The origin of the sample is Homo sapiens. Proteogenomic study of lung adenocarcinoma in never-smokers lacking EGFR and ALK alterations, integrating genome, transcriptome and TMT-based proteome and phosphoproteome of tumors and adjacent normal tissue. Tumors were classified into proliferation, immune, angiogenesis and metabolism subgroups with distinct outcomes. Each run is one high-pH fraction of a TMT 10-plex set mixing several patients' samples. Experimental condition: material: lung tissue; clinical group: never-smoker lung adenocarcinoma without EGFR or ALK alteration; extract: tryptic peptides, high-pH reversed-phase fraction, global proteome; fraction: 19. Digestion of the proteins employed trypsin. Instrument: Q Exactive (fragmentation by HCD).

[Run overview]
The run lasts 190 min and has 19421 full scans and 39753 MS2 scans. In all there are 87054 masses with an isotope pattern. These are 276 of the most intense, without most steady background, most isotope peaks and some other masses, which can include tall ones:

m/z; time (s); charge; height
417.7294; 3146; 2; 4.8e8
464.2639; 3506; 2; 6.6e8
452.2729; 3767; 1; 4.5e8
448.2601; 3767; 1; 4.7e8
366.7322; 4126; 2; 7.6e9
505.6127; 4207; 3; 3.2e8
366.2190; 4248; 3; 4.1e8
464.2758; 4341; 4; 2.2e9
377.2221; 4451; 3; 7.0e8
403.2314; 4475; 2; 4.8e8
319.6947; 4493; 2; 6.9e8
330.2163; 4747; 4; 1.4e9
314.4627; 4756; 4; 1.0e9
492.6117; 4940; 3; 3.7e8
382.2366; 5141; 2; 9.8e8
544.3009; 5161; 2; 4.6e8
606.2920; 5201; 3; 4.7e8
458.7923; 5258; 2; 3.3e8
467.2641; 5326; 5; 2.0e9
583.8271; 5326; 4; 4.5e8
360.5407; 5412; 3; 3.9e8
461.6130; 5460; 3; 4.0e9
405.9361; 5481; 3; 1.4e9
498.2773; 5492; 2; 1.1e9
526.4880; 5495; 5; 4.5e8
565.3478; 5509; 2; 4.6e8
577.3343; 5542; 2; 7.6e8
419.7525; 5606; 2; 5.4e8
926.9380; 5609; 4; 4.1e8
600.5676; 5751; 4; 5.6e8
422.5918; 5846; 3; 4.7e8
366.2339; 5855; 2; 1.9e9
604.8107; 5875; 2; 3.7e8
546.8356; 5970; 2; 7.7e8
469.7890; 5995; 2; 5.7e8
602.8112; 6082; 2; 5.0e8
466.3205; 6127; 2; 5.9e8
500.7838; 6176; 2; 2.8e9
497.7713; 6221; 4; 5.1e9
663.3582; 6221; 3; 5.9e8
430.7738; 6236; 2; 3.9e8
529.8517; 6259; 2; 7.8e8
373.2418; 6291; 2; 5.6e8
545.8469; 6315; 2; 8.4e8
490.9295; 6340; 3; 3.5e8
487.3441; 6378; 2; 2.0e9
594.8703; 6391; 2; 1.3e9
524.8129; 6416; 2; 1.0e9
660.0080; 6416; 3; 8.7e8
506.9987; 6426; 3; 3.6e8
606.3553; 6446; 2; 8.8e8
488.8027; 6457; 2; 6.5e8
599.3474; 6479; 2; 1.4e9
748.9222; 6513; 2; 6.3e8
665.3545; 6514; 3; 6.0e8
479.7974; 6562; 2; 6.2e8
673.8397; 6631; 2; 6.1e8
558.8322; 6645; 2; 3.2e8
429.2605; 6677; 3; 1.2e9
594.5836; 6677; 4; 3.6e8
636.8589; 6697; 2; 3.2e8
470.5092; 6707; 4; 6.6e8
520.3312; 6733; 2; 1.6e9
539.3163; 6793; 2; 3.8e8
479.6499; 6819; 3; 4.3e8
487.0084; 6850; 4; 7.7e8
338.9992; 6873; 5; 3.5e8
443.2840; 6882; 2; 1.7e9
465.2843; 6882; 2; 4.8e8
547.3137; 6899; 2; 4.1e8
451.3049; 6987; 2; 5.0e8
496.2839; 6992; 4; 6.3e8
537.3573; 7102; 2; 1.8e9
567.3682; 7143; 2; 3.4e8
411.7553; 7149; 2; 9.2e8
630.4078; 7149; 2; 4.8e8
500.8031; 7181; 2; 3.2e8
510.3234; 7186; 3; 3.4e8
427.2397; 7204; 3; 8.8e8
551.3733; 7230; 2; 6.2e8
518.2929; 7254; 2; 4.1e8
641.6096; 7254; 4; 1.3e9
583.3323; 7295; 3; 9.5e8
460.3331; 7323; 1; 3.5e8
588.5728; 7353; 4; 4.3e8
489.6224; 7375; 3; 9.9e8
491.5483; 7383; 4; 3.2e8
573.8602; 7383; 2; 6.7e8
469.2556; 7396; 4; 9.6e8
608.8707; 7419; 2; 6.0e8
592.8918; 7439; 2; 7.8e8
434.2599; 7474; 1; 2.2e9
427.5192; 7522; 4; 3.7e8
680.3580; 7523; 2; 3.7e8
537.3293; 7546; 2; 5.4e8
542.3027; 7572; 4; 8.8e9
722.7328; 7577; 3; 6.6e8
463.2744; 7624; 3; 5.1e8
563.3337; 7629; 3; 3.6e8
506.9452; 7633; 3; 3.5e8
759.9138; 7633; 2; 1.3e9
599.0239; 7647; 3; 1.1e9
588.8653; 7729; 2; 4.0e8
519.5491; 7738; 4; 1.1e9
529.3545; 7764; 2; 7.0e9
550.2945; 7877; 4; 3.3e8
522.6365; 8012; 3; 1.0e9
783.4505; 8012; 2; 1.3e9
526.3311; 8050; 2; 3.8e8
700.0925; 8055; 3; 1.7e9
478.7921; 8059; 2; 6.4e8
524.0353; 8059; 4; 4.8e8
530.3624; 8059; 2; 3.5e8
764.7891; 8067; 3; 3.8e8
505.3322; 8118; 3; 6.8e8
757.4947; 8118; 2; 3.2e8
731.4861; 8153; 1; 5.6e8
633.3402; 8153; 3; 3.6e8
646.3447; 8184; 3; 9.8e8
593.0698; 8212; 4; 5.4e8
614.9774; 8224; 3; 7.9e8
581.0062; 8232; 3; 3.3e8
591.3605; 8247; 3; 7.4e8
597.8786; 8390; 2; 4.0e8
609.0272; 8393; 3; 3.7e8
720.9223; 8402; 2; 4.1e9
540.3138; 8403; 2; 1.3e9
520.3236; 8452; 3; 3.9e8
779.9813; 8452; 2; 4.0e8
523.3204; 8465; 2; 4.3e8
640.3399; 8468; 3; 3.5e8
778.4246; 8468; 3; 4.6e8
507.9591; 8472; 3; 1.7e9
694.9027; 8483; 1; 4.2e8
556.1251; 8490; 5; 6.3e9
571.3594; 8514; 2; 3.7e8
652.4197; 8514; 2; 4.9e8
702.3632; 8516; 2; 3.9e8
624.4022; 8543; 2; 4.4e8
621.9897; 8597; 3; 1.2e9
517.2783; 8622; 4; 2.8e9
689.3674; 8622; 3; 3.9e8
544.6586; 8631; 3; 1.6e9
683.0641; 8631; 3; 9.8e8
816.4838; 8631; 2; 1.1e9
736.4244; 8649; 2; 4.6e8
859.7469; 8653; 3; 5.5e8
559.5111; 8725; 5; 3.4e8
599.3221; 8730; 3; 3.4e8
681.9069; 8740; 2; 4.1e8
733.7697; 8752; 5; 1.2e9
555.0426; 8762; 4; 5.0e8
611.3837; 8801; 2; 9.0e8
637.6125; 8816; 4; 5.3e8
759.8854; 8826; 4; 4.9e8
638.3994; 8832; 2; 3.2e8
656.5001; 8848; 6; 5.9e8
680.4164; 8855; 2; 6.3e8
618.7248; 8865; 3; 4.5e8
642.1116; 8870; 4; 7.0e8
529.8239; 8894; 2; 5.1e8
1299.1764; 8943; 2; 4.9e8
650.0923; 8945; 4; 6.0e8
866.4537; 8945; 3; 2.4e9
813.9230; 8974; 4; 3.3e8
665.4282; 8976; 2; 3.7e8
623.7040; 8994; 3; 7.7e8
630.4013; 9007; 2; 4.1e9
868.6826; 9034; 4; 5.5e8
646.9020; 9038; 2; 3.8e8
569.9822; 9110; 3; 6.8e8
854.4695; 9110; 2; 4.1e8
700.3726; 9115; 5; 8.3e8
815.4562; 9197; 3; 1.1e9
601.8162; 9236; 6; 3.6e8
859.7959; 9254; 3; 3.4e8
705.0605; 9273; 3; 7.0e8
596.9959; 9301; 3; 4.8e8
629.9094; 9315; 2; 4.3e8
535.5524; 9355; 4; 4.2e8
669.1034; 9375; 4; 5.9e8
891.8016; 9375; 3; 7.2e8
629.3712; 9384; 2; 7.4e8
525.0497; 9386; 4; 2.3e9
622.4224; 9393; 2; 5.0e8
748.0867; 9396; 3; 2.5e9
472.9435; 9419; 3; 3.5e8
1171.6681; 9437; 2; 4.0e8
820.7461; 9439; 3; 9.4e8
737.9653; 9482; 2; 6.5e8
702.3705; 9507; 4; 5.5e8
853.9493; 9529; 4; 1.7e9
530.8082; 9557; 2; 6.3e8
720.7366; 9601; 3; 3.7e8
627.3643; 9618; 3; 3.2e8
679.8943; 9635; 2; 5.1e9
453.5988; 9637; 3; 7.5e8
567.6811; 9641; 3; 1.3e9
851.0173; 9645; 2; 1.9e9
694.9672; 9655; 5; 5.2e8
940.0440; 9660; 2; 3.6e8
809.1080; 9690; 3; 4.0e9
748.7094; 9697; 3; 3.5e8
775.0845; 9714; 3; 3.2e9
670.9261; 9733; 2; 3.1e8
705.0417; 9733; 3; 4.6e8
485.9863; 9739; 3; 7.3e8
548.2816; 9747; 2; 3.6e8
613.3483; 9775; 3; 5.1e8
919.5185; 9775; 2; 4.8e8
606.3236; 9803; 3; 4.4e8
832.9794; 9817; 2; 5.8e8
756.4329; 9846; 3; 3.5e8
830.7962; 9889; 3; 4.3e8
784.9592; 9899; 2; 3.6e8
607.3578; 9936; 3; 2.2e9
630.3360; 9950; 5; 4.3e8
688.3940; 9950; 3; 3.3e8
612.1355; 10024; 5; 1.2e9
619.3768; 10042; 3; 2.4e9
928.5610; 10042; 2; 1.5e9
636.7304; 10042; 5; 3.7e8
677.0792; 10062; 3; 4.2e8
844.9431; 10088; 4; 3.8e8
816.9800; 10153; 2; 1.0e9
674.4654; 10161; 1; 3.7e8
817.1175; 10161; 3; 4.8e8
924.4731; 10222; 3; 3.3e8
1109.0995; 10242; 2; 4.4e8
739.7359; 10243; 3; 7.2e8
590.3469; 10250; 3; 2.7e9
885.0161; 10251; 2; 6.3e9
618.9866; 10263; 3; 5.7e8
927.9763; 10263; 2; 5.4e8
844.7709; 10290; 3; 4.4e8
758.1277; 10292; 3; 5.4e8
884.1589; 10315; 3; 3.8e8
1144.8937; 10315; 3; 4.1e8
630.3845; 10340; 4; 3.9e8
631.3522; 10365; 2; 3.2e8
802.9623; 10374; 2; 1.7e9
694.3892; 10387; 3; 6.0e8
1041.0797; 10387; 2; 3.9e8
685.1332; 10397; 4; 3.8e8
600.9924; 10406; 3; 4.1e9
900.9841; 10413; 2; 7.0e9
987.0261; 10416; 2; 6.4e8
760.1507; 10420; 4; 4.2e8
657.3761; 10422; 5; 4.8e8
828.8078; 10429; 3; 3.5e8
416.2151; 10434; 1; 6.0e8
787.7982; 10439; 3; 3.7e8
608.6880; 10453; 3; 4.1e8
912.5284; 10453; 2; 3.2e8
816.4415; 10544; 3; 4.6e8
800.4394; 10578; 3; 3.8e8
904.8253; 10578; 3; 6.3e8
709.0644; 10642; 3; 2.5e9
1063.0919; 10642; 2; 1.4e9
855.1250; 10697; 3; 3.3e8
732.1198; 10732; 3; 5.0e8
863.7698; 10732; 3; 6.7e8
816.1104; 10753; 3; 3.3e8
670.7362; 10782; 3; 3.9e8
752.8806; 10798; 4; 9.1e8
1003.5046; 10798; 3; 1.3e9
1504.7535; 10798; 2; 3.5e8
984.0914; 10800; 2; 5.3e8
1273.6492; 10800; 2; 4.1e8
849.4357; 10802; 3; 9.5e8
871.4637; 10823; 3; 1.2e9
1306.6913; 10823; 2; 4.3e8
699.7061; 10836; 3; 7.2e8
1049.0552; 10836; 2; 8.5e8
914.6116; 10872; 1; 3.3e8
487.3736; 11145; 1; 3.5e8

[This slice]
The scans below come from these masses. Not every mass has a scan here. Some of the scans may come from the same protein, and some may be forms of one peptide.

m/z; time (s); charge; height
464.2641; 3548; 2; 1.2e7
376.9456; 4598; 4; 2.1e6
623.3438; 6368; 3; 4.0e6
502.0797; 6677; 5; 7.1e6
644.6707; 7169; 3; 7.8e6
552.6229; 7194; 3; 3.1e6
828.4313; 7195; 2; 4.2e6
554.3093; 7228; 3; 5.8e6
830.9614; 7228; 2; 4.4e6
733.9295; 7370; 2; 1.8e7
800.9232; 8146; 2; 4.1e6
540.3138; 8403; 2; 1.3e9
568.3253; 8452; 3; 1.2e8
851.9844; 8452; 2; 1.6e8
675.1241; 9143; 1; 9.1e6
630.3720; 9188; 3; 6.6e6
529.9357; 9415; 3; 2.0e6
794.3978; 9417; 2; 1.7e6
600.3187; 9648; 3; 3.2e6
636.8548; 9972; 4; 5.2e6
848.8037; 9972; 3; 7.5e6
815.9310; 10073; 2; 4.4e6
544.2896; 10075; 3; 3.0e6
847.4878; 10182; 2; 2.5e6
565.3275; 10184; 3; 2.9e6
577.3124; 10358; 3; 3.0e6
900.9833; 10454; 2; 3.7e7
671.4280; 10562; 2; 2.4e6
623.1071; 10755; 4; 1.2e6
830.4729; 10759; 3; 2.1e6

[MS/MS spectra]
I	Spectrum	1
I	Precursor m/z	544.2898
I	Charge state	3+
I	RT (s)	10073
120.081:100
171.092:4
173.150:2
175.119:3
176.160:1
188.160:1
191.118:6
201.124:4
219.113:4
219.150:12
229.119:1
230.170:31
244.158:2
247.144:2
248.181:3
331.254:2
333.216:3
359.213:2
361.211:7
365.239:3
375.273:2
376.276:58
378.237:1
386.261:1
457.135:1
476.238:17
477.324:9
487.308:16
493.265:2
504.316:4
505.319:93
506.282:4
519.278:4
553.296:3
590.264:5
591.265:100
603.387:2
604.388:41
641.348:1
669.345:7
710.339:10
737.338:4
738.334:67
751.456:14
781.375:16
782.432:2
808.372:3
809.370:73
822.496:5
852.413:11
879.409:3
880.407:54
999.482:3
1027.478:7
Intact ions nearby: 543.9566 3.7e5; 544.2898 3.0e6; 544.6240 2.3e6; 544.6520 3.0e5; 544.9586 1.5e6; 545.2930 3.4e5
Candidate peptides: {"[TMT6plex]-MDDFAAFVEK[TMT6plex]": "confident"}
Protein: Albumin (ALB, P02768)
Marked peaks: y1 at 376.276; y2 at 505.319; y3 at 604.388; y4 at 751.456; y5 at 822.496; b1 at 361.211; b2 at 476.238; b3 at 591.265; b4 at 738.334; b5 at 809.370; b6 at 880.407; b7 at 1027.478; y2-H2O at 487.308; y2-H2O++ at 244.158; a1 at 333.216; a4 at 710.339; a5 at 781.375; a6 at 852.413; a7 at 999.482; internal FA-CO at 191.118; internal VE-CO at 201.124; internal FA at 219.113; internal FV-CO at 219.150; internal VE at 229.119; internal FV at 247.144; Imm-F at 120.081; intact tag at 230.170

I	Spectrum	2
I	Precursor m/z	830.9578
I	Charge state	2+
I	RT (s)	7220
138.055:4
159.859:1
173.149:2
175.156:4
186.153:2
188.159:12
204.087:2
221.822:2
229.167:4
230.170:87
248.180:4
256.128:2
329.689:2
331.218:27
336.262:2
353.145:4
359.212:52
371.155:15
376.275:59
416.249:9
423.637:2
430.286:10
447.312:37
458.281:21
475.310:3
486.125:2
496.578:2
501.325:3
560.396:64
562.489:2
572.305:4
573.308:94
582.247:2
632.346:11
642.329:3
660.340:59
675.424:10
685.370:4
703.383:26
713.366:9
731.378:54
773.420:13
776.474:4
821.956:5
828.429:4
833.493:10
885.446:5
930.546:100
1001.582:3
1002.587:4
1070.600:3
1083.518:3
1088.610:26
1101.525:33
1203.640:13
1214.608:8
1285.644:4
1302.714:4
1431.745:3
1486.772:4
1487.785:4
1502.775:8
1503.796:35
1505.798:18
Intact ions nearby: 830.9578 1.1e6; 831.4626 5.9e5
Candidate peptides: {"[TMT6plex]-EVDSAPGTDLAK[TMT6plex]": "confident"}
Protein: Keratin, type I cytoskeletal 19 (KRT19, P08727) (or a close relative)
Marked peaks: y1 at 376.275; y2 at 447.312; y3 at 560.396; y4 at 675.424; y5 at 776.474; y6 at 833.493; y7 at 930.546; y8 at 1001.582; y9 at 1088.610; y10 at 1203.640; y11 at 1302.714; b1 at 359.212; b2 at 458.281; b3 at 573.308; b4 at 660.340; b5 at 731.378; b6 at 828.429; b7 at 885.446; b9 at 1101.525; b10 at 1214.608; b11 at 1285.644; y9-H2O at 1070.600; b4-H2O at 642.329; b5-H2O at 713.366; b9-H2O at 1083.518; a1 at 331.218; a2 at 430.286; a4 at 632.346; a5 at 703.383; prec-H2O++ at 821.956; internal SAP at 256.128; internal DSAP at 371.155; intact tag at 230.170; y8 isotope at 1002.587

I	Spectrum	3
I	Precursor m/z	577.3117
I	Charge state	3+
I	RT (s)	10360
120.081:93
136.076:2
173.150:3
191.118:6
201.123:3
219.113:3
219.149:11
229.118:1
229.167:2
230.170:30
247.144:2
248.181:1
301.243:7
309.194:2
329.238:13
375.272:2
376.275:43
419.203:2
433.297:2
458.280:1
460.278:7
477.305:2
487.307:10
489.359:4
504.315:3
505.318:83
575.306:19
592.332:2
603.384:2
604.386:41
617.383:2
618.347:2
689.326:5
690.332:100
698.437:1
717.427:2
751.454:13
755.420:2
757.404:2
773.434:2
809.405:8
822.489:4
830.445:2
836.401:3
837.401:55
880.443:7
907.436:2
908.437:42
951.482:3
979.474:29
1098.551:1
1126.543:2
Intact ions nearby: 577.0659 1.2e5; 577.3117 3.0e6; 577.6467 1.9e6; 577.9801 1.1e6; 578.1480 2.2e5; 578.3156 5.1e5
Against scan 1, the neutral mass is about 99.07 Da heavier. The peaks in common include that scan's y1, y2, y3, y4 and y5. Moved by the same mass: that scan's b1 to 460.278 (b2 here), b2 to 575.306 (b3 here), b3 to 690.332 (b4 here), b4 to 837.401 (b5 here), b5 to 908.437 (b6 here).
Candidate peptides: {"[TMT6plex]-VMDDFAAFVEK[TMT6plex]": "confident"}
Protein: Albumin (ALB, P02768)
Marked peaks: y1 at 376.275; y2 at 505.318; y3 at 604.386; y4 at 751.454; y5 at 822.489; b1 at 329.238; b2 at 460.278; b3 at 575.306; b4 at 690.332; b5 at 837.401; b6 at 908.437; b7 at 979.474; b8 at 1126.543; y2-H2O at 487.307; a1 at 301.243; a5 at 809.405; a6 at 880.443; a7 at 951.482; a8 at 1098.551; internal FA-CO at 191.118; internal VE-CO at 201.123; internal FA at 219.113; internal FV-CO at 219.149; internal VE at 229.118; internal FV at 247.144; Imm-F at 120.081; intact tag at 230.170

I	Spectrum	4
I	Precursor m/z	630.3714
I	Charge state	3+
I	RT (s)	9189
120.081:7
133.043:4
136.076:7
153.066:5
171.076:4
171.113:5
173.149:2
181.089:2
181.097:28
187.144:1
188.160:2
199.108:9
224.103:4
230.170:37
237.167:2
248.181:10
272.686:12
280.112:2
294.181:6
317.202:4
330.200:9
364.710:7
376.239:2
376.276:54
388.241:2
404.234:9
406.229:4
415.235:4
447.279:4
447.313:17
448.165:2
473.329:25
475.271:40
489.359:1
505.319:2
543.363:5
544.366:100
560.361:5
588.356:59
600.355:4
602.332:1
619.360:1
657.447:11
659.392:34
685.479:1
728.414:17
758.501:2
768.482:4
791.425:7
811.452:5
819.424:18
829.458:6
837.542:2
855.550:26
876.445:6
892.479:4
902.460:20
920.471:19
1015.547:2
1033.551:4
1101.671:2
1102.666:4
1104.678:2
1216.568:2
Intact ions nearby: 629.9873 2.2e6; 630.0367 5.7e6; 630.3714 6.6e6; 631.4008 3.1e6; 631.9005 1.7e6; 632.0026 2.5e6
Candidate peptides: {"[TMT6plex]-SSALAC[Carbamidomethyl]TLPTLPAK[TMT6plex] picked at isotope +1": "confident"}
Protein: Neutrophil cytosol factor 4 (NCF4, Q15080)
Marked peaks: y1 at 376.276; y2 at 447.313; y3 at 544.366; y3++ at 272.686; y4 at 657.447; y5 at 758.501; y6 at 855.550; b1 at 317.202; b2 at 404.234; b3 at 475.271; b4 at 588.356; b5 at 659.392; b6 at 819.424; b7 at 920.471; b8 at 1033.551; y6-H2O at 837.542; b7-H2O at 902.460; b8-H2O at 1015.547; a2 at 376.239; a3 at 447.279; a4 at 560.361; a6 at 791.425; a7 at 892.479; internal PT-CO at 171.113; internal PT-H2O at 181.097; internal PT at 199.108; Imm-C(cam) at 133.043; intact tag at 230.170

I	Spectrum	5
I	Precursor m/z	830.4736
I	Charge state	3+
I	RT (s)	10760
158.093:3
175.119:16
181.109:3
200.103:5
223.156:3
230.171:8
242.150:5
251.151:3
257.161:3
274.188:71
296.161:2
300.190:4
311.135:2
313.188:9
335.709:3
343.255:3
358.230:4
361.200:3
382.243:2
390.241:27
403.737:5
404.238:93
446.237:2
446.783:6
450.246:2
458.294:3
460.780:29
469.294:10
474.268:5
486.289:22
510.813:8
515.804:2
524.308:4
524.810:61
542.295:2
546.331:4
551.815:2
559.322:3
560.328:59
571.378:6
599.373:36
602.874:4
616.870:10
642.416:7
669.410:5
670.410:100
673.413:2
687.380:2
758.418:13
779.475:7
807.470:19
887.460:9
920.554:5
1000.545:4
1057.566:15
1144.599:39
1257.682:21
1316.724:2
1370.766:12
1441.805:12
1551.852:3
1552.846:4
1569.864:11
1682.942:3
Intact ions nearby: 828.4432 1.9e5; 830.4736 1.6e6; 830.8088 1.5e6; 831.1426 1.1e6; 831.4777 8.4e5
Candidate peptides: {"[TMT6plex]-GAQLAHIQALISGIEAQLGDVR": "confident"}
Protein: Keratin, type I cytoskeletal 19 (KRT19, P08727) (or a close relative)
Marked peaks: y1 at 175.119; y2 at 274.188; y4 at 446.237; y5 at 559.322; y6 at 687.380; y7 at 758.418; y8 at 887.460; y9 at 1000.545; y10 at 1057.566; y11 at 1144.599; y12 at 1257.682; y13 at 1370.766; y14 at 1441.805; y15 at 1569.864; y16 at 1682.942; b2 at 358.230; b3 at 486.289; b4 at 599.373; b5 at 670.410; b6 at 807.470; b6++ at 404.238; b7 at 920.554; b7++ at 460.780; b8++ at 524.810; b9++ at 560.328; b10++ at 616.870; b11++ at 673.413; y1-NH3 at 158.093; y2-NH3 at 257.161; y5-NH3 at 542.295; y15-H2O at 1551.852; y15-NH3 at 1552.846; b8-H2O++ at 515.804; b9-NH3++ at 551.815; a3 at 458.294; a4 at 571.378; a5 at 642.416; a6 at 779.475; internal AQ at 200.103; internal HI-CO at 223.156; internal QL at 242.150; internal HI at 251.151; internal AQL at 313.188; internal QLAH at 450.246; intact tag at 230.171

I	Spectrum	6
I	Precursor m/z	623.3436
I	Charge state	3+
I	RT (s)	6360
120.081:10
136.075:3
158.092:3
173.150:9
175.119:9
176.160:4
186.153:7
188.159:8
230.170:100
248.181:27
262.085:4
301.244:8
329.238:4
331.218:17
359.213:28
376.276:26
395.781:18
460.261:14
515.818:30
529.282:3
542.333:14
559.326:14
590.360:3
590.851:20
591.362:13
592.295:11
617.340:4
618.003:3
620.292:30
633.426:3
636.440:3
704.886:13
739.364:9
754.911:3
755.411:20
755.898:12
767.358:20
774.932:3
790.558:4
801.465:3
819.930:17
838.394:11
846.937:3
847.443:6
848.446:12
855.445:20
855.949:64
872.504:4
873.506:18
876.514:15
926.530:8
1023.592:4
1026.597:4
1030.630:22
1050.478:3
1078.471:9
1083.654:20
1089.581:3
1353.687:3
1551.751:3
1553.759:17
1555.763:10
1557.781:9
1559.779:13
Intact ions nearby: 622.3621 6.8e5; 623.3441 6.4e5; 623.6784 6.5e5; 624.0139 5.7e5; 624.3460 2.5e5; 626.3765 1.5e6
Candidate peptides: {"[TMT6plex]-ETC[Carbamidomethyl]FAE[Dehydrated]EGK[TMT6plex]K[TMT6plex]": "possible", "[TMT6plex]-ETC[Carbamidomethyl]FAEE[Dehydrated]GK[TMT6plex]K[TMT6plex]": "unlikely"}
Protein: Albumin (ALB, P02768)
Marked peaks for the leading candidate: y1 at 376.276; y3 at 790.558; y3++ at 395.781; y5 at 1030.630; y5++ at 515.818; y8++ at 704.886; y9++ at 755.411; b1 at 359.213; b2 at 460.261; b3 at 620.292; b4 at 767.358; b5 at 838.394; b7 at 1078.471; y6-H2O at 1083.654; y6-H2O++ at 542.333; a1 at 331.218; a3 at 592.295; a4 at 739.364; a7 at 1050.478; prec-H2O+++ at 617.340; Imm-F at 120.081; intact tag at 230.170

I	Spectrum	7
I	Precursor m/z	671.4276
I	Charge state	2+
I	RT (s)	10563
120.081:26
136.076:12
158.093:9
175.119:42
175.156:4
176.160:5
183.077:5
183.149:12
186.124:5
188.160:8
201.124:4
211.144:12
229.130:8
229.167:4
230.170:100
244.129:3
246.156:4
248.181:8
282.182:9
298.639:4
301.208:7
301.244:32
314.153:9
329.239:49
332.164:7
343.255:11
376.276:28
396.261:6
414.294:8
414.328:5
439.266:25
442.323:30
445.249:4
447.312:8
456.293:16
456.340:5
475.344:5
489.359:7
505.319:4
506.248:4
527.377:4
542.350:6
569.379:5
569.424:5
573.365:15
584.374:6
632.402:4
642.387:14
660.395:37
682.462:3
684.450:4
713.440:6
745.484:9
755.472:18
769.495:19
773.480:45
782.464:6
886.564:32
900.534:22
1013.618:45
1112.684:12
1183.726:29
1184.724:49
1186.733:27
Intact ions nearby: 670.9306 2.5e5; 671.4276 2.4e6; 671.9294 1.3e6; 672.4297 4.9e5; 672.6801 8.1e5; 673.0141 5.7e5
Candidate peptides: {"[TMT6plex]-VLMSLLPLAR": "confident"}
Protein: Phospholipase D2 (PLD2, O14939)
Marked peaks: y1 at 175.119; y2 at 246.156; y4 at 456.293; y5 at 569.379; y6 at 682.462; y7 at 769.495; y8 at 900.534; y9 at 1013.618; b1 at 329.239; b2 at 442.323; b3 at 573.365; b4 at 660.395; b5 at 773.480; b6 at 886.564; y1-NH3 at 158.093; y2-NH3 at 229.130; y4-NH3 at 439.266; b4-H2O at 642.387; b5-H2O at 755.472; a1 at 301.244; a2 at 414.328; a4 at 632.402; a5 at 745.484; internal LP-CO at 183.149; internal SL at 201.124; internal LP at 211.144; internal PLA at 282.182; internal LMS-H2O at 314.153; internal LMS at 332.164; internal LMSL at 445.249; intact tag at 230.170

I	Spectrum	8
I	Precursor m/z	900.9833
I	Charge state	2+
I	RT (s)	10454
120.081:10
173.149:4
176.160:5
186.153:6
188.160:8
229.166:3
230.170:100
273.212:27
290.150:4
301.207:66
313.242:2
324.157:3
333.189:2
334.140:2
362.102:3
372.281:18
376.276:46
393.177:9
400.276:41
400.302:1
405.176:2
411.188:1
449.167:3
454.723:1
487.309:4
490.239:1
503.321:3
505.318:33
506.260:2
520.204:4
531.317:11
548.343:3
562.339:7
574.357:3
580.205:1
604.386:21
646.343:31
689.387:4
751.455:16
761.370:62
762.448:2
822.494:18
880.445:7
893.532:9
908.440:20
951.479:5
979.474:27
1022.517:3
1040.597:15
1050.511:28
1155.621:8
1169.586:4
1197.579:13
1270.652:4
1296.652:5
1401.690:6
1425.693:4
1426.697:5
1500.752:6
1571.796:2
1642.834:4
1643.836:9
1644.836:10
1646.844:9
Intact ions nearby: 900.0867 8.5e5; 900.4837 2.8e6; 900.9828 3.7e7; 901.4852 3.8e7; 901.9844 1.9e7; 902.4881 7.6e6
Against scan 3, the neutral mass is about 71.04 Da heavier. The peaks in common include scan 3's y1, y2, y3, y4 and y5. Shifted by that mass: that scan's b1 to 400.276 (b2 here), b2 to 531.317 (b3 here), b3 to 646.343 (b4 here), b4 to 761.370 (b5 here), b5 to 908.440 (b6 here).
Candidate peptides: {"[TMT6plex]-AVMDDFAAFVEK[TMT6plex]": "confident"}
Protein: Albumin (ALB, P02768)
Marked peaks: y1 at 376.276; y2 at 505.318; y3 at 604.386; y4 at 751.455; y5 at 822.494; y6 at 893.532; y7 at 1040.597; y8 at 1155.621; y9 at 1270.652; y10 at 1401.690; y11 at 1500.752; b1 at 301.207; b2 at 400.276; b3 at 531.317; b4 at 646.343; b5 at 761.370; b6 at 908.440; b7 at 979.474; b8 at 1050.511; b9 at 1197.579; b10 at 1296.652; b11 at 1425.693; y2-H2O at 487.309; a1 at 273.212; a2 at 372.281; a3 at 503.321; a6 at 880.445; a7 at 951.479; a8 at 1022.517; a9 at 1169.586; internal FAA at 290.150; internal DFA at 334.140; internal MDD at 362.102; internal DFAA at 405.176; internal DDFA at 449.167; Imm-F at 120.081; intact tag at 230.170; b11 isotope at 1426.697

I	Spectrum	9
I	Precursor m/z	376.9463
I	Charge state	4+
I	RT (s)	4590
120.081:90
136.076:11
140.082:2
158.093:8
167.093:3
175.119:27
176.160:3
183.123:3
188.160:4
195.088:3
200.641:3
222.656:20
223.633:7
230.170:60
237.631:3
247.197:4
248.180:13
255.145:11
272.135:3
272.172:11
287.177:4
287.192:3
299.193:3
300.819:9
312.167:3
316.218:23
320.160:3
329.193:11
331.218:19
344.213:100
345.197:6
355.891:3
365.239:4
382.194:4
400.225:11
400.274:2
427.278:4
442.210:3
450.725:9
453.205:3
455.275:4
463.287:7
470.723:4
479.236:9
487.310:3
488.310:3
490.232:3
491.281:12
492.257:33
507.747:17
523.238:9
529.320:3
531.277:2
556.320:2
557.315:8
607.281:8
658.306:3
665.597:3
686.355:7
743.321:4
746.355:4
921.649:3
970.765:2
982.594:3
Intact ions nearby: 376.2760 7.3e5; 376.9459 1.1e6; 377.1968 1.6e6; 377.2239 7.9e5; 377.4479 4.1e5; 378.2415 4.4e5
Candidate peptides: {"[TMT6plex]-NFGGHRDYGPR": "confident"}
Protein: TATA-binding protein-associated factor 2N (TAF15, Q92804)
Marked peaks: y1 at 175.119; y2 at 272.172; y3 at 329.193; y4 at 492.257; y5 at 607.281; y6++ at 382.194; y7++ at 450.725; y7+++ at 300.819; y8++ at 479.236; y9++ at 507.747; b1 at 344.213; b2 at 491.281; y1-NH3 at 158.093; y2-NH3 at 255.145; y3-NH3 at 312.167; y6-NH3 at 746.355; y7-NH3++ at 442.210; y8-NH3++ at 470.723; b3-NH3 at 531.277; a1 at 316.218; a2 at 463.287; internal GH-CO at 167.093; internal GH at 195.088; internal RD at 272.135; Imm-F at 120.081; Imm-Y at 136.076; intact tag at 230.170

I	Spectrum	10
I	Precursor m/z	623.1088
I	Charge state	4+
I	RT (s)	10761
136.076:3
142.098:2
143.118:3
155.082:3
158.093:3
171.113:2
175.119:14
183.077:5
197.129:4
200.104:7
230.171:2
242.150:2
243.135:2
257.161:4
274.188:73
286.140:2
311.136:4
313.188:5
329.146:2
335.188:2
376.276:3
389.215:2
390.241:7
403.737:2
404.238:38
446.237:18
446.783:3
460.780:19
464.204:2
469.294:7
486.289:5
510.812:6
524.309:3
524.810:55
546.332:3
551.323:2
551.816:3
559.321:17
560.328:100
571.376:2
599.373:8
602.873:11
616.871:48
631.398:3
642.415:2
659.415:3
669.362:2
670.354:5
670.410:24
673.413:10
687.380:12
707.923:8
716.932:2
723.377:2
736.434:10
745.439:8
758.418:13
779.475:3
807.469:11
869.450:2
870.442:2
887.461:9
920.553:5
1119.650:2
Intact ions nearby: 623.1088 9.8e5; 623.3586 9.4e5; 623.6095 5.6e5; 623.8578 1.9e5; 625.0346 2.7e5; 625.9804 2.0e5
Same neutral mass as scan 5, at another charge and at about the same time. Shared peaks include scan 5's b11++, y1, y2, y4, y5, y6, y7 and y8.
Candidate peptides: {"[TMT6plex]-GAQLAHIQALISGIEAQLGDVR": "confident"}
Protein: Keratin, type I cytoskeletal 19 (KRT19, P08727) (or a close relative)
Marked peaks: y1 at 175.119; y2 at 274.188; y3 at 389.215; y4 at 446.237; y5 at 559.321; y6 at 687.380; y7 at 758.418; y8 at 887.461; b3 at 486.289; b4 at 599.373; b5 at 670.410; b6 at 807.469; b6++ at 404.238; b7 at 920.553; b7++ at 460.780; b8++ at 524.810; b9 at 1119.650; b9++ at 560.328; b10++ at 616.871; b11++ at 673.413; b12++ at 716.932; b13++ at 745.439; y1-NH3 at 158.093; y2-NH3 at 257.161; y6-NH3 at 670.354; y6-H2O++ at 335.188; y8-H2O at 869.450; y8-NH3 at 870.442; b9-H2O++ at 551.323; b9-NH3++ at 551.816; b12-H2O++ at 707.923; b13-H2O++ at 736.434; a4 at 571.376; a5 at 642.415; a6 at 779.475; internal GI-CO at 143.118; internal GI at 171.113; internal AQ at 200.104; internal QL at 242.150; internal IE at 243.135; internal LGD at 286.140; internal EAQ-H2O at 311.136; internal AQL at 313.188; internal EAQ at 329.146; intact tag at 230.171

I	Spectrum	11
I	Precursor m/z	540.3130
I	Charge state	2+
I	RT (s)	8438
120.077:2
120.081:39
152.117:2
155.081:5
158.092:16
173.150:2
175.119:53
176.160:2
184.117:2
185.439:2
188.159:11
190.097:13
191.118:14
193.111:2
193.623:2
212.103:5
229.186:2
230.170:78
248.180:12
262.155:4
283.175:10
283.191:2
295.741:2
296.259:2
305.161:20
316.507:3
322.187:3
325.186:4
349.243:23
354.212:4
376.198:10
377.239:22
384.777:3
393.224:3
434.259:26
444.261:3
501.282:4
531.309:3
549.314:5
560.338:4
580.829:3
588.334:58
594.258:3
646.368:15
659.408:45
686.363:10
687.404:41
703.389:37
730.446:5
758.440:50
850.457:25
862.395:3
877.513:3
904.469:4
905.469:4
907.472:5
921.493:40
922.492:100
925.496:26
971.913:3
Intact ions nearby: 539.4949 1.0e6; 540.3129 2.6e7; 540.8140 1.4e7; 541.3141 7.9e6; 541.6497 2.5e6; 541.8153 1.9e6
Candidate peptides: {"[TMT6plex]-FGPGVAFR": "confident"}
Protein: Keratin, type I cytoskeletal 19 (KRT19, P08727) (or a close relative)
Marked peaks: y1 at 175.119; y2 at 322.187; y3 at 393.224; y5 at 549.314; y6 at 646.368; y7 at 703.389; b1 at 377.239; b2 at 434.259; b3 at 531.309; b4 at 588.334; b5 at 687.404; b6 at 758.440; y1-NH3 at 158.092; y2-NH3 at 305.161; y3-NH3 at 376.198; y7-NH3 at 686.363; a1 at 349.243; a4 at 560.338; a5 at 659.408; a6 at 730.446; internal GP at 155.081; internal GPG at 212.103; internal PGVA at 325.186; Imm-F at 120.081; intact tag at 230.170

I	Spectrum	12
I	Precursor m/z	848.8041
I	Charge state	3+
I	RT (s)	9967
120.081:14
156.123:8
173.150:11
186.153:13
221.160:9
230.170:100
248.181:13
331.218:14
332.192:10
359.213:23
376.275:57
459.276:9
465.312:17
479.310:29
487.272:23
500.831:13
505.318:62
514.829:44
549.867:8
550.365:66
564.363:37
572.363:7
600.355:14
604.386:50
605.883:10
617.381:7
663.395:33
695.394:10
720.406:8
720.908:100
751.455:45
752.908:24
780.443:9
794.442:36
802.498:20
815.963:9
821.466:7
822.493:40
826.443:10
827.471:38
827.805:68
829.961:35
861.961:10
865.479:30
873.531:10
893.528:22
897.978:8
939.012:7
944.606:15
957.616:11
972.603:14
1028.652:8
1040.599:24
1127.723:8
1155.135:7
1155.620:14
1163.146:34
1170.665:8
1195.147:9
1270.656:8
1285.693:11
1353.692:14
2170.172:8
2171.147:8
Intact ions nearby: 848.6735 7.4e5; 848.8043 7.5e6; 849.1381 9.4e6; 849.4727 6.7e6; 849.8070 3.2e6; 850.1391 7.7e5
Compared with scan 8, this peptide measures about 743.44 Da heavier. The peaks in common include scan 8's y2, y3, y4, y5, y6, y7, y8 and y9.
Candidate peptides: {"[TMT6plex]-EQLK[TMT6plex]AVM[Oxidation]DDFAAFVEK[TMT6plex]": "confident"}
Protein: Albumin (ALB, P02768)
Marked peaks: y1 at 376.275; y2 at 505.318; y3 at 604.386; y4 at 751.455; y5 at 822.493; y6 at 893.528; y7 at 1040.599; y8 at 1155.620; y9 at 1270.656; b1 at 359.213; b2 at 487.272; b3 at 600.355; b4 at 957.616; b4++ at 479.310; b5 at 1028.652; b5++ at 514.829; b6 at 1127.723; b6++ at 564.363; b8++ at 695.394; b9++ at 752.908; b10++ at 826.443; b11++ at 861.961; y10-CH4SO at 1353.692; a1 at 331.218; a2 at 459.276; a3 at 572.363; prec-CH4SO+++ at 827.471; Imm-F at 120.081; intact tag at 230.170; prec-CH4SO+++ isotope at 827.805

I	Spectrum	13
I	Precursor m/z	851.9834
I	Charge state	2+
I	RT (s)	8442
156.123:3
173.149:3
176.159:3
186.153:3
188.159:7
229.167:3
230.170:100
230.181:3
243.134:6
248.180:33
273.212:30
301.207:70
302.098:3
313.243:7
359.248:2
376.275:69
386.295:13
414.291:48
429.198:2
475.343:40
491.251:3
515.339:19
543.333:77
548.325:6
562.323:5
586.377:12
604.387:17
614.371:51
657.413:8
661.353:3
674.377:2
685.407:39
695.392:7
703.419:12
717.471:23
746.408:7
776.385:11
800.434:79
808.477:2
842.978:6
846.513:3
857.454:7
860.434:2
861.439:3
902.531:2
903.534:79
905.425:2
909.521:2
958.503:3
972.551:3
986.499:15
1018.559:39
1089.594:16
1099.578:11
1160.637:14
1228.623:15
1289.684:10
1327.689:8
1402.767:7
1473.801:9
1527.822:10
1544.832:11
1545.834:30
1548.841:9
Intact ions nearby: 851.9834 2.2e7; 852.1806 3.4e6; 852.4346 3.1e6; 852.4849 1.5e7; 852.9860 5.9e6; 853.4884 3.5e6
Candidate peptides: {"[TMT6plex]-ALEAAN[Deamidated]GELEVK[TMT6plex]": "confident"}
Protein: Keratin, type I cytoskeletal 19 (KRT19, P08727) (or a close relative)
Marked peaks: y1 at 376.275; y2 at 475.343; y3 at 604.387; y4 at 717.471; y5 at 846.513; y6 at 903.534; y7 at 1018.559; y8 at 1089.594; y9 at 1160.637; y10 at 1289.684; y11 at 1402.767; b1 at 301.207; b2 at 414.291; b3 at 543.333; b4 at 614.371; b5 at 685.407; b6 at 800.434; b7 at 857.454; b8 at 986.499; b9 at 1099.578; b10 at 1228.623; b11 at 1327.689; y1-NH3 at 359.248; y3-H2O at 586.377; a1 at 273.212; a2 at 386.295; a3 at 515.339; a5 at 657.413; a8 at 958.503; prec-H2O++ at 842.978; internal LE at 243.134; internal N[Deamidated]GE at 302.098; internal GELE at 429.198; intact tag at 230.170

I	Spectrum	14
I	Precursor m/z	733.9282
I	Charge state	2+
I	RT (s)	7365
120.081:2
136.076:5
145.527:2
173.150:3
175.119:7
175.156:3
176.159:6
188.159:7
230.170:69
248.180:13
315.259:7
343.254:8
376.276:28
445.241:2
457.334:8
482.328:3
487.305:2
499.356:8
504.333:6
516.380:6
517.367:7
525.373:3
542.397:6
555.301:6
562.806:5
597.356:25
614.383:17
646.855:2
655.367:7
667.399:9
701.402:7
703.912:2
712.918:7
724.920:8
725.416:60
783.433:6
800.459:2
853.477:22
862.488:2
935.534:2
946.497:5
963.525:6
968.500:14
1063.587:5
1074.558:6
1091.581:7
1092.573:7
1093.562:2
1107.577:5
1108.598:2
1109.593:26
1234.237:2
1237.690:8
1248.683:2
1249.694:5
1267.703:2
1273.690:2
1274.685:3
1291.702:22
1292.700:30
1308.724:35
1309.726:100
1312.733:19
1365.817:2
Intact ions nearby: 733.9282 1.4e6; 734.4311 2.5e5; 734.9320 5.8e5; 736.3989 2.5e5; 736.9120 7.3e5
Candidate peptides: {"[TMT6plex]-IRDWYQK[TMT6plex]": "confident"}
Protein: Keratin, type I cytoskeletal 19 (KRT19, P08727) (or a close relative)
Marked peaks: y1 at 376.276; y2 at 504.333; y3 at 667.399; y4 at 853.477; y5 at 968.500; y6++ at 562.806; b1 at 343.254; b2 at 499.356; b3 at 614.383; b4 at 800.459; b5 at 963.525; b6 at 1091.581; y2-NH3 at 487.305; y6-NH3 at 1107.577; b2-NH3 at 482.328; b3-NH3 at 597.356; b4-NH3 at 783.433; b5-NH3 at 946.497; b6-NH3 at 1074.558; a1 at 315.259; a5 at 935.534; a6 at 1063.587; prec-H2O++ at 724.920; prec-NH3++ at 725.416; Imm-Y at 136.076; intact tag at 230.170

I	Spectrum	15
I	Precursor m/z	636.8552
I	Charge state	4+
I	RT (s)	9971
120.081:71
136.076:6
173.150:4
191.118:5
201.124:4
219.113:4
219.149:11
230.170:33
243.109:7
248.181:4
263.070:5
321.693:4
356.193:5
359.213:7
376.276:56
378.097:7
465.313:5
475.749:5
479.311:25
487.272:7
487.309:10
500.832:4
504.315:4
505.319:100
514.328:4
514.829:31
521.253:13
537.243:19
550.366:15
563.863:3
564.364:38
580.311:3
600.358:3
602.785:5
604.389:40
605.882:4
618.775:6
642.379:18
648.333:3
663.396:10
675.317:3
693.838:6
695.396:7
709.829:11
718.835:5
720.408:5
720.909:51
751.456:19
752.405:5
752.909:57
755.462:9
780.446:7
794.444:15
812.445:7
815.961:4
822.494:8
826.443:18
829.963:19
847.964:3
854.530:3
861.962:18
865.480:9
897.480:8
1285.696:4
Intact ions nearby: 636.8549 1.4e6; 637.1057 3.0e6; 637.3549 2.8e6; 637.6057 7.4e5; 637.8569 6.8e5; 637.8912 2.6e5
Same neutral mass as scan 12, in a different charge state and at about the same time. Shared peaks include that scan's b9++, b10++, b11++, y1, y2, y3, y4 and y5.
Candidate peptides: {"[TMT6plex]-EQLK[TMT6plex]AVM[Oxidation]DDFAAFVEK[TMT6plex]": "confident"}
Protein: Albumin (ALB, P02768)
Marked peaks: y1 at 376.276; y2 at 505.319; y3 at 604.389; y4 at 751.456; y5 at 822.494; b1 at 359.213; b2 at 487.272; b3 at 600.358; b4++ at 479.311; b5++ at 514.829; b6++ at 564.364; b8++ at 695.396; b9++ at 752.909; b10++ at 826.443; b11++ at 861.962; b12++ at 897.480; y2-H2O at 487.309; internal FA-CO at 191.118; internal FA at 219.113; internal M[Oxidation]D at 263.070; internal M[Oxidation]DD at 378.097; Imm-F at 120.081; intact tag at 230.170

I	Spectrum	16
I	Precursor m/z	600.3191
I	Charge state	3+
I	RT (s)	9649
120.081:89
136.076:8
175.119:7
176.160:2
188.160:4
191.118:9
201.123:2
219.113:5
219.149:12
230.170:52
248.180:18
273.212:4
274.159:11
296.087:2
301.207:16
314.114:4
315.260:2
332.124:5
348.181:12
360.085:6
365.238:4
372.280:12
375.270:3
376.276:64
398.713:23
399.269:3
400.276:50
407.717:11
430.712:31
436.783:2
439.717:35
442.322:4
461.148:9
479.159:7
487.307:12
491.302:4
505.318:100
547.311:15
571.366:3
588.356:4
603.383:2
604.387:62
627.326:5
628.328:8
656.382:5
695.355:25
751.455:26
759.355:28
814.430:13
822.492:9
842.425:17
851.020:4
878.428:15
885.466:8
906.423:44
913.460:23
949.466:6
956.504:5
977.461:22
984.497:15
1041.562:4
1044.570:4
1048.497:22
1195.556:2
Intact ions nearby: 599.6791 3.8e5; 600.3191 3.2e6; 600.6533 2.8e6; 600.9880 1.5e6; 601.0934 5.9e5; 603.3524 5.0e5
Candidate peptides: {"[TMT6plex]-AVM[Oxidation]D[Dehydrated]DFAAFVEK[TMT6plex]": "possible", "[TMT6plex]-AVM[Oxidation]DD[Dehydrated]FAAFVEK[TMT6plex]": "possible"}
Protein: Albumin (ALB, P02768)
Marked peaks for the leading candidate: y1 at 376.276; y2 at 505.318; y3 at 604.387; y4 at 751.455; y5 at 822.492; b1 at 301.207; b2 at 400.276; b3 at 547.311; b5 at 759.355; b6 at 906.423; b7 at 977.461; b8 at 1048.497; b9 at 1195.556; y2-H2O at 487.307; b5-CH4SO at 695.355; b6-CH4SO at 842.425; b7-CH4SO at 913.460; b8-CH4SO at 984.497; a1 at 273.212; a2 at 372.280; a6 at 878.428; a7 at 949.466; internal FA-CO at 191.118; internal FA at 219.113; internal M[Oxidation]D[Dehydrated]D at 360.085; Imm-F at 120.081; intact tag at 230.170

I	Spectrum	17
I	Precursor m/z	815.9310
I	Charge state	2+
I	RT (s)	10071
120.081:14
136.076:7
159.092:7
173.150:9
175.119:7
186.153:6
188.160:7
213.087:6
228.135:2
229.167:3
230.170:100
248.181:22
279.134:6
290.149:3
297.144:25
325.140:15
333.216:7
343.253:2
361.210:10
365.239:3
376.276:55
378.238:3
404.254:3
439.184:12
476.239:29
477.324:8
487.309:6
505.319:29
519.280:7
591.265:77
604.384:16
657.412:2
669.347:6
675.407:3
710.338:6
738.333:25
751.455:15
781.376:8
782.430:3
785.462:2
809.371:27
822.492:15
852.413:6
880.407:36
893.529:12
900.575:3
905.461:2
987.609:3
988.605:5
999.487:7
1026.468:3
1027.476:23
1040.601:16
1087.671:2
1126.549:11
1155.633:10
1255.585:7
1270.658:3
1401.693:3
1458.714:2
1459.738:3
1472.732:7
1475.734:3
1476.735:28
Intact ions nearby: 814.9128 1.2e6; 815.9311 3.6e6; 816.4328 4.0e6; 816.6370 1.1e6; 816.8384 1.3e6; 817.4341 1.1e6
The same neutral mass as scan 1, at another charge and at about the same time. Recurring here: that scan's b5, b6, b7, y1, y2, y3, y4 and y5.
Candidate peptides: {"[TMT6plex]-MDDFAAFVEK[TMT6plex]": "confident"}
Protein: Albumin (ALB, P02768)
Marked peaks: y1 at 376.276; y2 at 505.319; y3 at 604.384; y4 at 751.455; y5 at 822.492; y6 at 893.529; y7 at 1040.601; y8 at 1155.633; y9 at 1270.658; b1 at 361.210; b2 at 476.239; b3 at 591.265; b4 at 738.333; b5 at 809.371; b6 at 880.407; b7 at 1027.476; b8 at 1126.549; b9 at 1255.585; y2-H2O at 487.309; a1 at 333.216; a4 at 710.338; a5 at 781.376; a6 at 852.413; a7 at 999.487; internal FAA at 290.149; Imm-F at 120.081; intact tag at 230.170

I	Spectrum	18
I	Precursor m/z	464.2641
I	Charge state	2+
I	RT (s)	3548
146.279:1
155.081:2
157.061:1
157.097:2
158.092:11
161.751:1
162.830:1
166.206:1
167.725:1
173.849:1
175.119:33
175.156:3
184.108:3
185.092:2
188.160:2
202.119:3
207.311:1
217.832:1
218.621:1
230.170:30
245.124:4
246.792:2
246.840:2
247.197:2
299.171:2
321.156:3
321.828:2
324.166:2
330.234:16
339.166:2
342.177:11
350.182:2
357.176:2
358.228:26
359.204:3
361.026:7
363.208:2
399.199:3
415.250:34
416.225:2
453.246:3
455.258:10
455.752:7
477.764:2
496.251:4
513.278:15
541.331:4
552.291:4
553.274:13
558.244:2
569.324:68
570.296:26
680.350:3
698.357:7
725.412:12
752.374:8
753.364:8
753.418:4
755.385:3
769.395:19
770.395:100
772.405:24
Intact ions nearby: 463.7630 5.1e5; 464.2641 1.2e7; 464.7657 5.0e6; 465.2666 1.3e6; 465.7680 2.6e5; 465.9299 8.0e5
Candidate peptides: {"[TMT6plex]-QGPGPSR": "confident"}
Protein: Keratin, type I cytoskeletal 19 (KRT19, P08727) (or a close relative)
Marked peaks: y1 at 175.119; y3 at 359.204; y4 at 416.225; y5 at 513.278; y6 at 570.296; b1 at 358.228; b2 at 415.250; b4 at 569.324; y1-NH3 at 158.092; y2-NH3 at 245.124; y3-NH3 at 342.177; y4-NH3 at 399.199; y5-NH3 at 496.251; y6-NH3 at 553.274; a1 at 330.234; a4 at 541.331; prec-H2O++ at 455.258; prec-NH3++ at 455.752; internal GP at 155.081; internal PS-CO at 157.097; internal PS at 185.092; internal PGPS at 339.166; intact tag at 230.170

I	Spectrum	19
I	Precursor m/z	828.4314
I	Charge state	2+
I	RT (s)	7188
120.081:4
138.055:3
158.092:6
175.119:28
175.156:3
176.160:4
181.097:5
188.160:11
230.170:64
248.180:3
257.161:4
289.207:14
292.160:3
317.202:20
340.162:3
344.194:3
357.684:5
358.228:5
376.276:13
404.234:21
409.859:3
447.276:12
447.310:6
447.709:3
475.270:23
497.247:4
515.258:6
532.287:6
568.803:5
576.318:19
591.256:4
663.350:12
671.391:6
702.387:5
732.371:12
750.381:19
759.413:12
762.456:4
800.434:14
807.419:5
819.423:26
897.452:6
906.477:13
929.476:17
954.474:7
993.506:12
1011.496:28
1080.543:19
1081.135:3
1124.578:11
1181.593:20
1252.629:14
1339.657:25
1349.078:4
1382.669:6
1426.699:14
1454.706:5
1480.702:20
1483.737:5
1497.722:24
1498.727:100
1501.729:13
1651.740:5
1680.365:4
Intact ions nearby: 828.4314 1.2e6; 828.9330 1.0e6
Candidate peptides: {"[TMT6plex]-SSATSSFGGLGGGSVR": "confident"}
Protein: Keratin, type I cytoskeletal 19 (KRT19, P08727) (or a close relative)
Marked peaks: y1 at 175.119; y6 at 532.287; y8 at 702.387; y9 at 759.413; y10 at 906.477; y11 at 993.506; y12 at 1080.543; y14 at 1252.629; y15 at 1339.657; b1 at 317.202; b2 at 404.234; b3 at 475.270; b4 at 576.318; b5 at 663.350; b6 at 750.381; b7 at 897.452; b8 at 954.474; b9 at 1011.496; b10 at 1124.578; b11 at 1181.593; b14 at 1382.669; y1-NH3 at 158.092; y2-NH3 at 257.161; y3-NH3 at 344.194; y6-NH3 at 515.258; b6-H2O at 732.371; a1 at 289.207; a3 at 447.276; prec-H2O++ at 819.423; Imm-F at 120.081; intact tag at 230.170

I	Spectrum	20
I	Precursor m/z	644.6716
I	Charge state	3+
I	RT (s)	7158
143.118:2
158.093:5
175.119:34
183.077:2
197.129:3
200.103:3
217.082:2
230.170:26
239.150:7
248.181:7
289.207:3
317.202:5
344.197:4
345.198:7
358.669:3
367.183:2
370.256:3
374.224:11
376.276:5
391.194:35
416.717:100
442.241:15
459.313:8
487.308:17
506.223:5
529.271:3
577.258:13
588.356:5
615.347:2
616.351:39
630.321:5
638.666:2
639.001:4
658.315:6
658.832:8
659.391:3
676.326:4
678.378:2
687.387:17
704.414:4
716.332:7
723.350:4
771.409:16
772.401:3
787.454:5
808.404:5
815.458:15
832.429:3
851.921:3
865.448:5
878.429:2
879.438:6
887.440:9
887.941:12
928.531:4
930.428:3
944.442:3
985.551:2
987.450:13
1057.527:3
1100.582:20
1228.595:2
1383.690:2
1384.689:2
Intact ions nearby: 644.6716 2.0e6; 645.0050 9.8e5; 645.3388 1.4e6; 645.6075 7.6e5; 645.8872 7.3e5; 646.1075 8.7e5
Candidate peptides: {"[TMT6plex]-SGIEAQLGDVRADSER": "confident"}
Protein: Keratin, type I cytoskeletal 19 (KRT19, P08727) (or a close relative)
Marked peaks: y1 at 175.119; y3 at 391.194; y4 at 506.223; y5 at 577.258; y6++ at 367.183; y7 at 832.429; y7++ at 416.717; y12++ at 658.832; y13++ at 723.350; y15++ at 808.404; b1 at 317.202; b2 at 374.224; b3 at 487.308; b4 at 616.351; b5 at 687.387; b7 at 928.531; b8 at 985.551; b9 at 1100.582; b11++ at 678.378; b13++ at 771.409; y1-NH3 at 158.093; y6-NH3 at 716.332; y6-NH3++ at 358.669; y8-NH3 at 930.428; y9-NH3 at 987.450; y11-NH3 at 1228.595; a1 at 289.207; a3 at 459.313; a4 at 588.356; a5 at 659.391; prec-H2O+++ at 638.666; prec-NH3+++ at 639.001; internal AQ at 200.103; internal SE at 217.082; internal DVRA at 442.241; intact tag at 230.170

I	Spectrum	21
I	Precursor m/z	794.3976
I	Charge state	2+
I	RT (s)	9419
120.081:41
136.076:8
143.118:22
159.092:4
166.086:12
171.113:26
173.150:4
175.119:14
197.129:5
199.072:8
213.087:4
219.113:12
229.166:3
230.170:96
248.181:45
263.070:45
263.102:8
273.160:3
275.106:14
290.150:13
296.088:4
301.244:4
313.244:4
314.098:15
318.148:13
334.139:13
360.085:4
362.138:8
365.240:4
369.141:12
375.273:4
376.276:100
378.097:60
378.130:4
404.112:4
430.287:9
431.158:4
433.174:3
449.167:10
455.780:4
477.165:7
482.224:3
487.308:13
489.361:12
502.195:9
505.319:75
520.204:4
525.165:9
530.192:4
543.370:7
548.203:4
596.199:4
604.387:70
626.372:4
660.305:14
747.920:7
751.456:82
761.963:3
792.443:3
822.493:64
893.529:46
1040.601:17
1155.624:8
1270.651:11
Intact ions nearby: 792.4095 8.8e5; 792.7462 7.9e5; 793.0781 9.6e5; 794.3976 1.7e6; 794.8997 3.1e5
Relative to scan 8, the neutral mass is about 213.17 Da lighter. The peaks in common include scan 8's y2, y3, y4, y5, y6, y7, y8 and y9. Shifted by that mass: that scan's b3 to 318.148, b4 to 433.174, b5 to 548.203.
Candidate peptides: {"AVM[Oxidation]DDFAAFVEK[TMT6plex]": "confident"}
Protein: Albumin (ALB, P02768)
Marked peaks: y1 at 376.276; y2 at 505.319; y3 at 604.387; y4 at 751.456; y5 at 822.493; y6 at 893.529; y7 at 1040.601; y8 at 1155.624; y9 at 1270.651; b2 at 171.113; b3 at 318.148; b4 at 433.174; b5 at 548.203; y2-H2O at 487.308; b5-H2O at 530.192; a2 at 143.118; a3 at 290.150; a5 at 520.204; internal FA at 219.113; internal M[Oxidation]D at 263.070; internal DF at 263.102; internal DFA at 334.139; internal VM[Oxidation]D at 362.138; internal M[Oxidation]DD at 378.097; internal DDF at 378.130; internal DDFA at 449.167; internal VM[Oxidation]DD at 477.165; internal M[Oxidation]DDF at 525.165; Imm-F at 120.081; intact tag at 230.170

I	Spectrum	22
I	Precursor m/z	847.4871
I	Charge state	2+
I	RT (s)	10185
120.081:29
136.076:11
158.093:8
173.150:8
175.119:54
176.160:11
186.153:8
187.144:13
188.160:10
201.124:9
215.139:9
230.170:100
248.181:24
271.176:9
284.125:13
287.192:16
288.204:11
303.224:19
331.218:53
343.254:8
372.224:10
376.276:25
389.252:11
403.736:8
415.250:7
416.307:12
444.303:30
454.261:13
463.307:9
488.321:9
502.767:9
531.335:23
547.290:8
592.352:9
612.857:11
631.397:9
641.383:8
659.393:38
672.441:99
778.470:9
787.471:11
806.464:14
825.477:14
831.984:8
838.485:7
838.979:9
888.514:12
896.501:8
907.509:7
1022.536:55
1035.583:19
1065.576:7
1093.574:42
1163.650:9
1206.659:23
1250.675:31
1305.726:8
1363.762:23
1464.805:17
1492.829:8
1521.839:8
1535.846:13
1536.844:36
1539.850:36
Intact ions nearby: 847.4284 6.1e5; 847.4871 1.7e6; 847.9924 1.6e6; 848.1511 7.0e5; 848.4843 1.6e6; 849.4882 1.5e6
Candidate peptides: {"[TMT6plex]-TLSQFTDALVTIR": "confident"}
Protein: [Pyruvate dehydrogenase (acetyl-transferring)] kinase isozyme 2, mitochondrial (PDK2, Q15119)
Marked peaks: y1 at 175.119; y2 at 288.204; y3 at 389.252; y4 at 488.321; y6 at 672.441; y7 at 787.471; y8 at 888.514; y9 at 1035.583; y10 at 1163.650; y11 at 1250.675; y12 at 1363.762; b1 at 331.218; b2 at 444.303; b3 at 531.335; b4 at 659.393; b5 at 806.464; b6 at 907.509; b7 at 1022.536; b8 at 1093.574; b9 at 1206.659; b10 at 1305.726; y1-NH3 at 158.093; y2-NH3 at 271.176; y3-NH3 at 372.224; b4-H2O at 641.383; a1 at 303.224; a2 at 416.307; a4 at 631.397; a5 at 778.470; a8 at 1065.576; prec-H2O++ at 838.485; prec-NH3++ at 838.979; internal TI-CO at 187.144; internal LS at 201.124; internal TI at 215.139; Imm-F at 120.081; intact tag at 230.170

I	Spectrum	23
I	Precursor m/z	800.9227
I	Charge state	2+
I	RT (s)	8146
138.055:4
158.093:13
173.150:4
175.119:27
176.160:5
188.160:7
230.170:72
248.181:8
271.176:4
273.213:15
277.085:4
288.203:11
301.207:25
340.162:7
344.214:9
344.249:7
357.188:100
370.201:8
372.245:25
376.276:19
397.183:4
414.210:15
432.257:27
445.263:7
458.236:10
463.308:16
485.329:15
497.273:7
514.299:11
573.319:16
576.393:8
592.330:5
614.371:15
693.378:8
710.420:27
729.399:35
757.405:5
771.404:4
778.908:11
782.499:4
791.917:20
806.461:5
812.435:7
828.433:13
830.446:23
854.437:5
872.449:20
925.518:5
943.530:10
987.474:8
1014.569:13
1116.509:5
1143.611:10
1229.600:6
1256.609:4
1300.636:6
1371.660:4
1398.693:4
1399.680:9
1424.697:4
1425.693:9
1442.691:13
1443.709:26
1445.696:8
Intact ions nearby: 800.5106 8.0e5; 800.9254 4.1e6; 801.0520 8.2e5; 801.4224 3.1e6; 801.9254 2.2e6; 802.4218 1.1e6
Candidate peptides: {"[TMT6plex]-AALEDTLAETE[Dehydrated]AR": "probable"}
Protein: Keratin, type I cytoskeletal 19 (KRT19, P08727) (or a close relative)
Marked peaks: y1 at 175.119; y3 at 357.188; y4 at 458.236; y7 at 771.404; y8 at 872.449; y9 at 987.474; y10 at 1116.509; y11 at 1229.600; y12 at 1300.636; b1 at 301.207; b2 at 372.245; b3 at 485.329; b4 at 614.371; b5 at 729.399; b6 at 830.446; b7 at 943.530; b8 at 1014.569; b9 at 1143.611; y1-NH3 at 158.093; y3-NH3 at 340.162; y8-H2O at 854.437; b6-H2O at 812.435; b7-H2O at 925.518; a1 at 273.213; a2 at 344.249; prec-H2O++ at 791.917; intact tag at 230.170

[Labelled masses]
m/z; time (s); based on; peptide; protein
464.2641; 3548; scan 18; [TMT6plex]-QGPGPSR; KRT19 (or a close relative)
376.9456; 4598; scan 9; [TMT6plex]-NFGGHRDYGPR; TAF15
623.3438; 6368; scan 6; [TMT6plex]-ETC[Carbamidomethyl]FAE[Dehydrated]EGK[TMT6plex]K[TMT6plex] (site uncertain); ALB
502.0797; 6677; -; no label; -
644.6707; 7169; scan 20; [TMT6plex]-SGIEAQLGDVRADSER; KRT19 (or a close relative)
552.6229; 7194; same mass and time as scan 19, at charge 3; [TMT6plex]-SSATSSFGGLGGGSVR; KRT19 (or a close relative)
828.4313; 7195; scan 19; [TMT6plex]-SSATSSFGGLGGGSVR; KRT19 (or a close relative)
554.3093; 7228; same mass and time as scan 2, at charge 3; [TMT6plex]-EVDSAPGTDLAK[TMT6plex]; KRT19 (or a close relative)
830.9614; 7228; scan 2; [TMT6plex]-EVDSAPGTDLAK[TMT6plex]; KRT19 (or a close relative)
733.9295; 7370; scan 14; [TMT6plex]-IRDWYQK[TMT6plex]; KRT19 (or a close relative)
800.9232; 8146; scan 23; [TMT6plex]-AALEDTLAETE[Dehydrated]AR; KRT19 (or a close relative)
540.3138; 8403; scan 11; [TMT6plex]-FGPGVAFR; KRT19 (or a close relative)
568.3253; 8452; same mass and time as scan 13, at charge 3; [TMT6plex]-ALEAAN[Deamidated]GELEVK[TMT6plex]; KRT19 (or a close relative)
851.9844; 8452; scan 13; [TMT6plex]-ALEAAN[Deamidated]GELEVK[TMT6plex]; KRT19 (or a close relative)
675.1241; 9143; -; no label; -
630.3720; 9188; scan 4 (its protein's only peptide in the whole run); [TMT6plex]-SSALAC[Carbamidomethyl]TLPTLPAK[TMT6plex] picked at isotope +1; NCF4 (rests on one peptide)
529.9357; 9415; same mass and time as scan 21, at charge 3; AVM[Oxidation]DDFAAFVEK[TMT6plex]; ALB
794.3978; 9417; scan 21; AVM[Oxidation]DDFAAFVEK[TMT6plex]; ALB
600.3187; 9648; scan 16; [TMT6plex]-AVM[Oxidation]D[Dehydrated]DFAAFVEK[TMT6plex] (site uncertain); ALB
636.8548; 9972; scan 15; [TMT6plex]-EQLK[TMT6plex]AVM[Oxidation]DDFAAFVEK[TMT6plex]; ALB
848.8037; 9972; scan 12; [TMT6plex]-EQLK[TMT6plex]AVM[Oxidation]DDFAAFVEK[TMT6plex]; ALB
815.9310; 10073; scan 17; [TMT6plex]-MDDFAAFVEK[TMT6plex]; ALB
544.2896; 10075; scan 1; [TMT6plex]-MDDFAAFVEK[TMT6plex]; ALB
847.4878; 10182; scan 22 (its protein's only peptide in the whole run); [TMT6plex]-TLSQFTDALVTIR; PDK2 (rests on one peptide)
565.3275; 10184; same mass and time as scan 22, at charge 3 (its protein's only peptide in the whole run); [TMT6plex]-TLSQFTDALVTIR; PDK2 (rests on one peptide)
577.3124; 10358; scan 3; [TMT6plex]-VMDDFAAFVEK[TMT6plex]; ALB
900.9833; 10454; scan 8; [TMT6plex]-AVMDDFAAFVEK[TMT6plex]; ALB
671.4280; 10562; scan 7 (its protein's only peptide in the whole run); [TMT6plex]-VLMSLLPLAR; PLD2 (rests on one peptide)
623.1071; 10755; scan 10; [TMT6plex]-GAQLAHIQALISGIEAQLGDVR; KRT19 (or a close relative)
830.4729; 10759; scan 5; [TMT6plex]-GAQLAHIQALISGIEAQLGDVR; KRT19 (or a close relative)

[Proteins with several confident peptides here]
- Scans 1, 3, 6, 8, 12, 15, 16, 17 and 21: 5 peptides of Albumin (ALB, P02768). These scans cover residues 566-581 and 589-598 of its 609 residues.
- Scans 2, 5, 10, 11, 13, 14, 18, 19, 20 and 23: 9 peptides of Keratin, type I cytoskeletal 19 (KRT19, P08727). These scans cover residues 9-32, 100-125, 236-247, 318-330 and 332-358 of its 400 residues.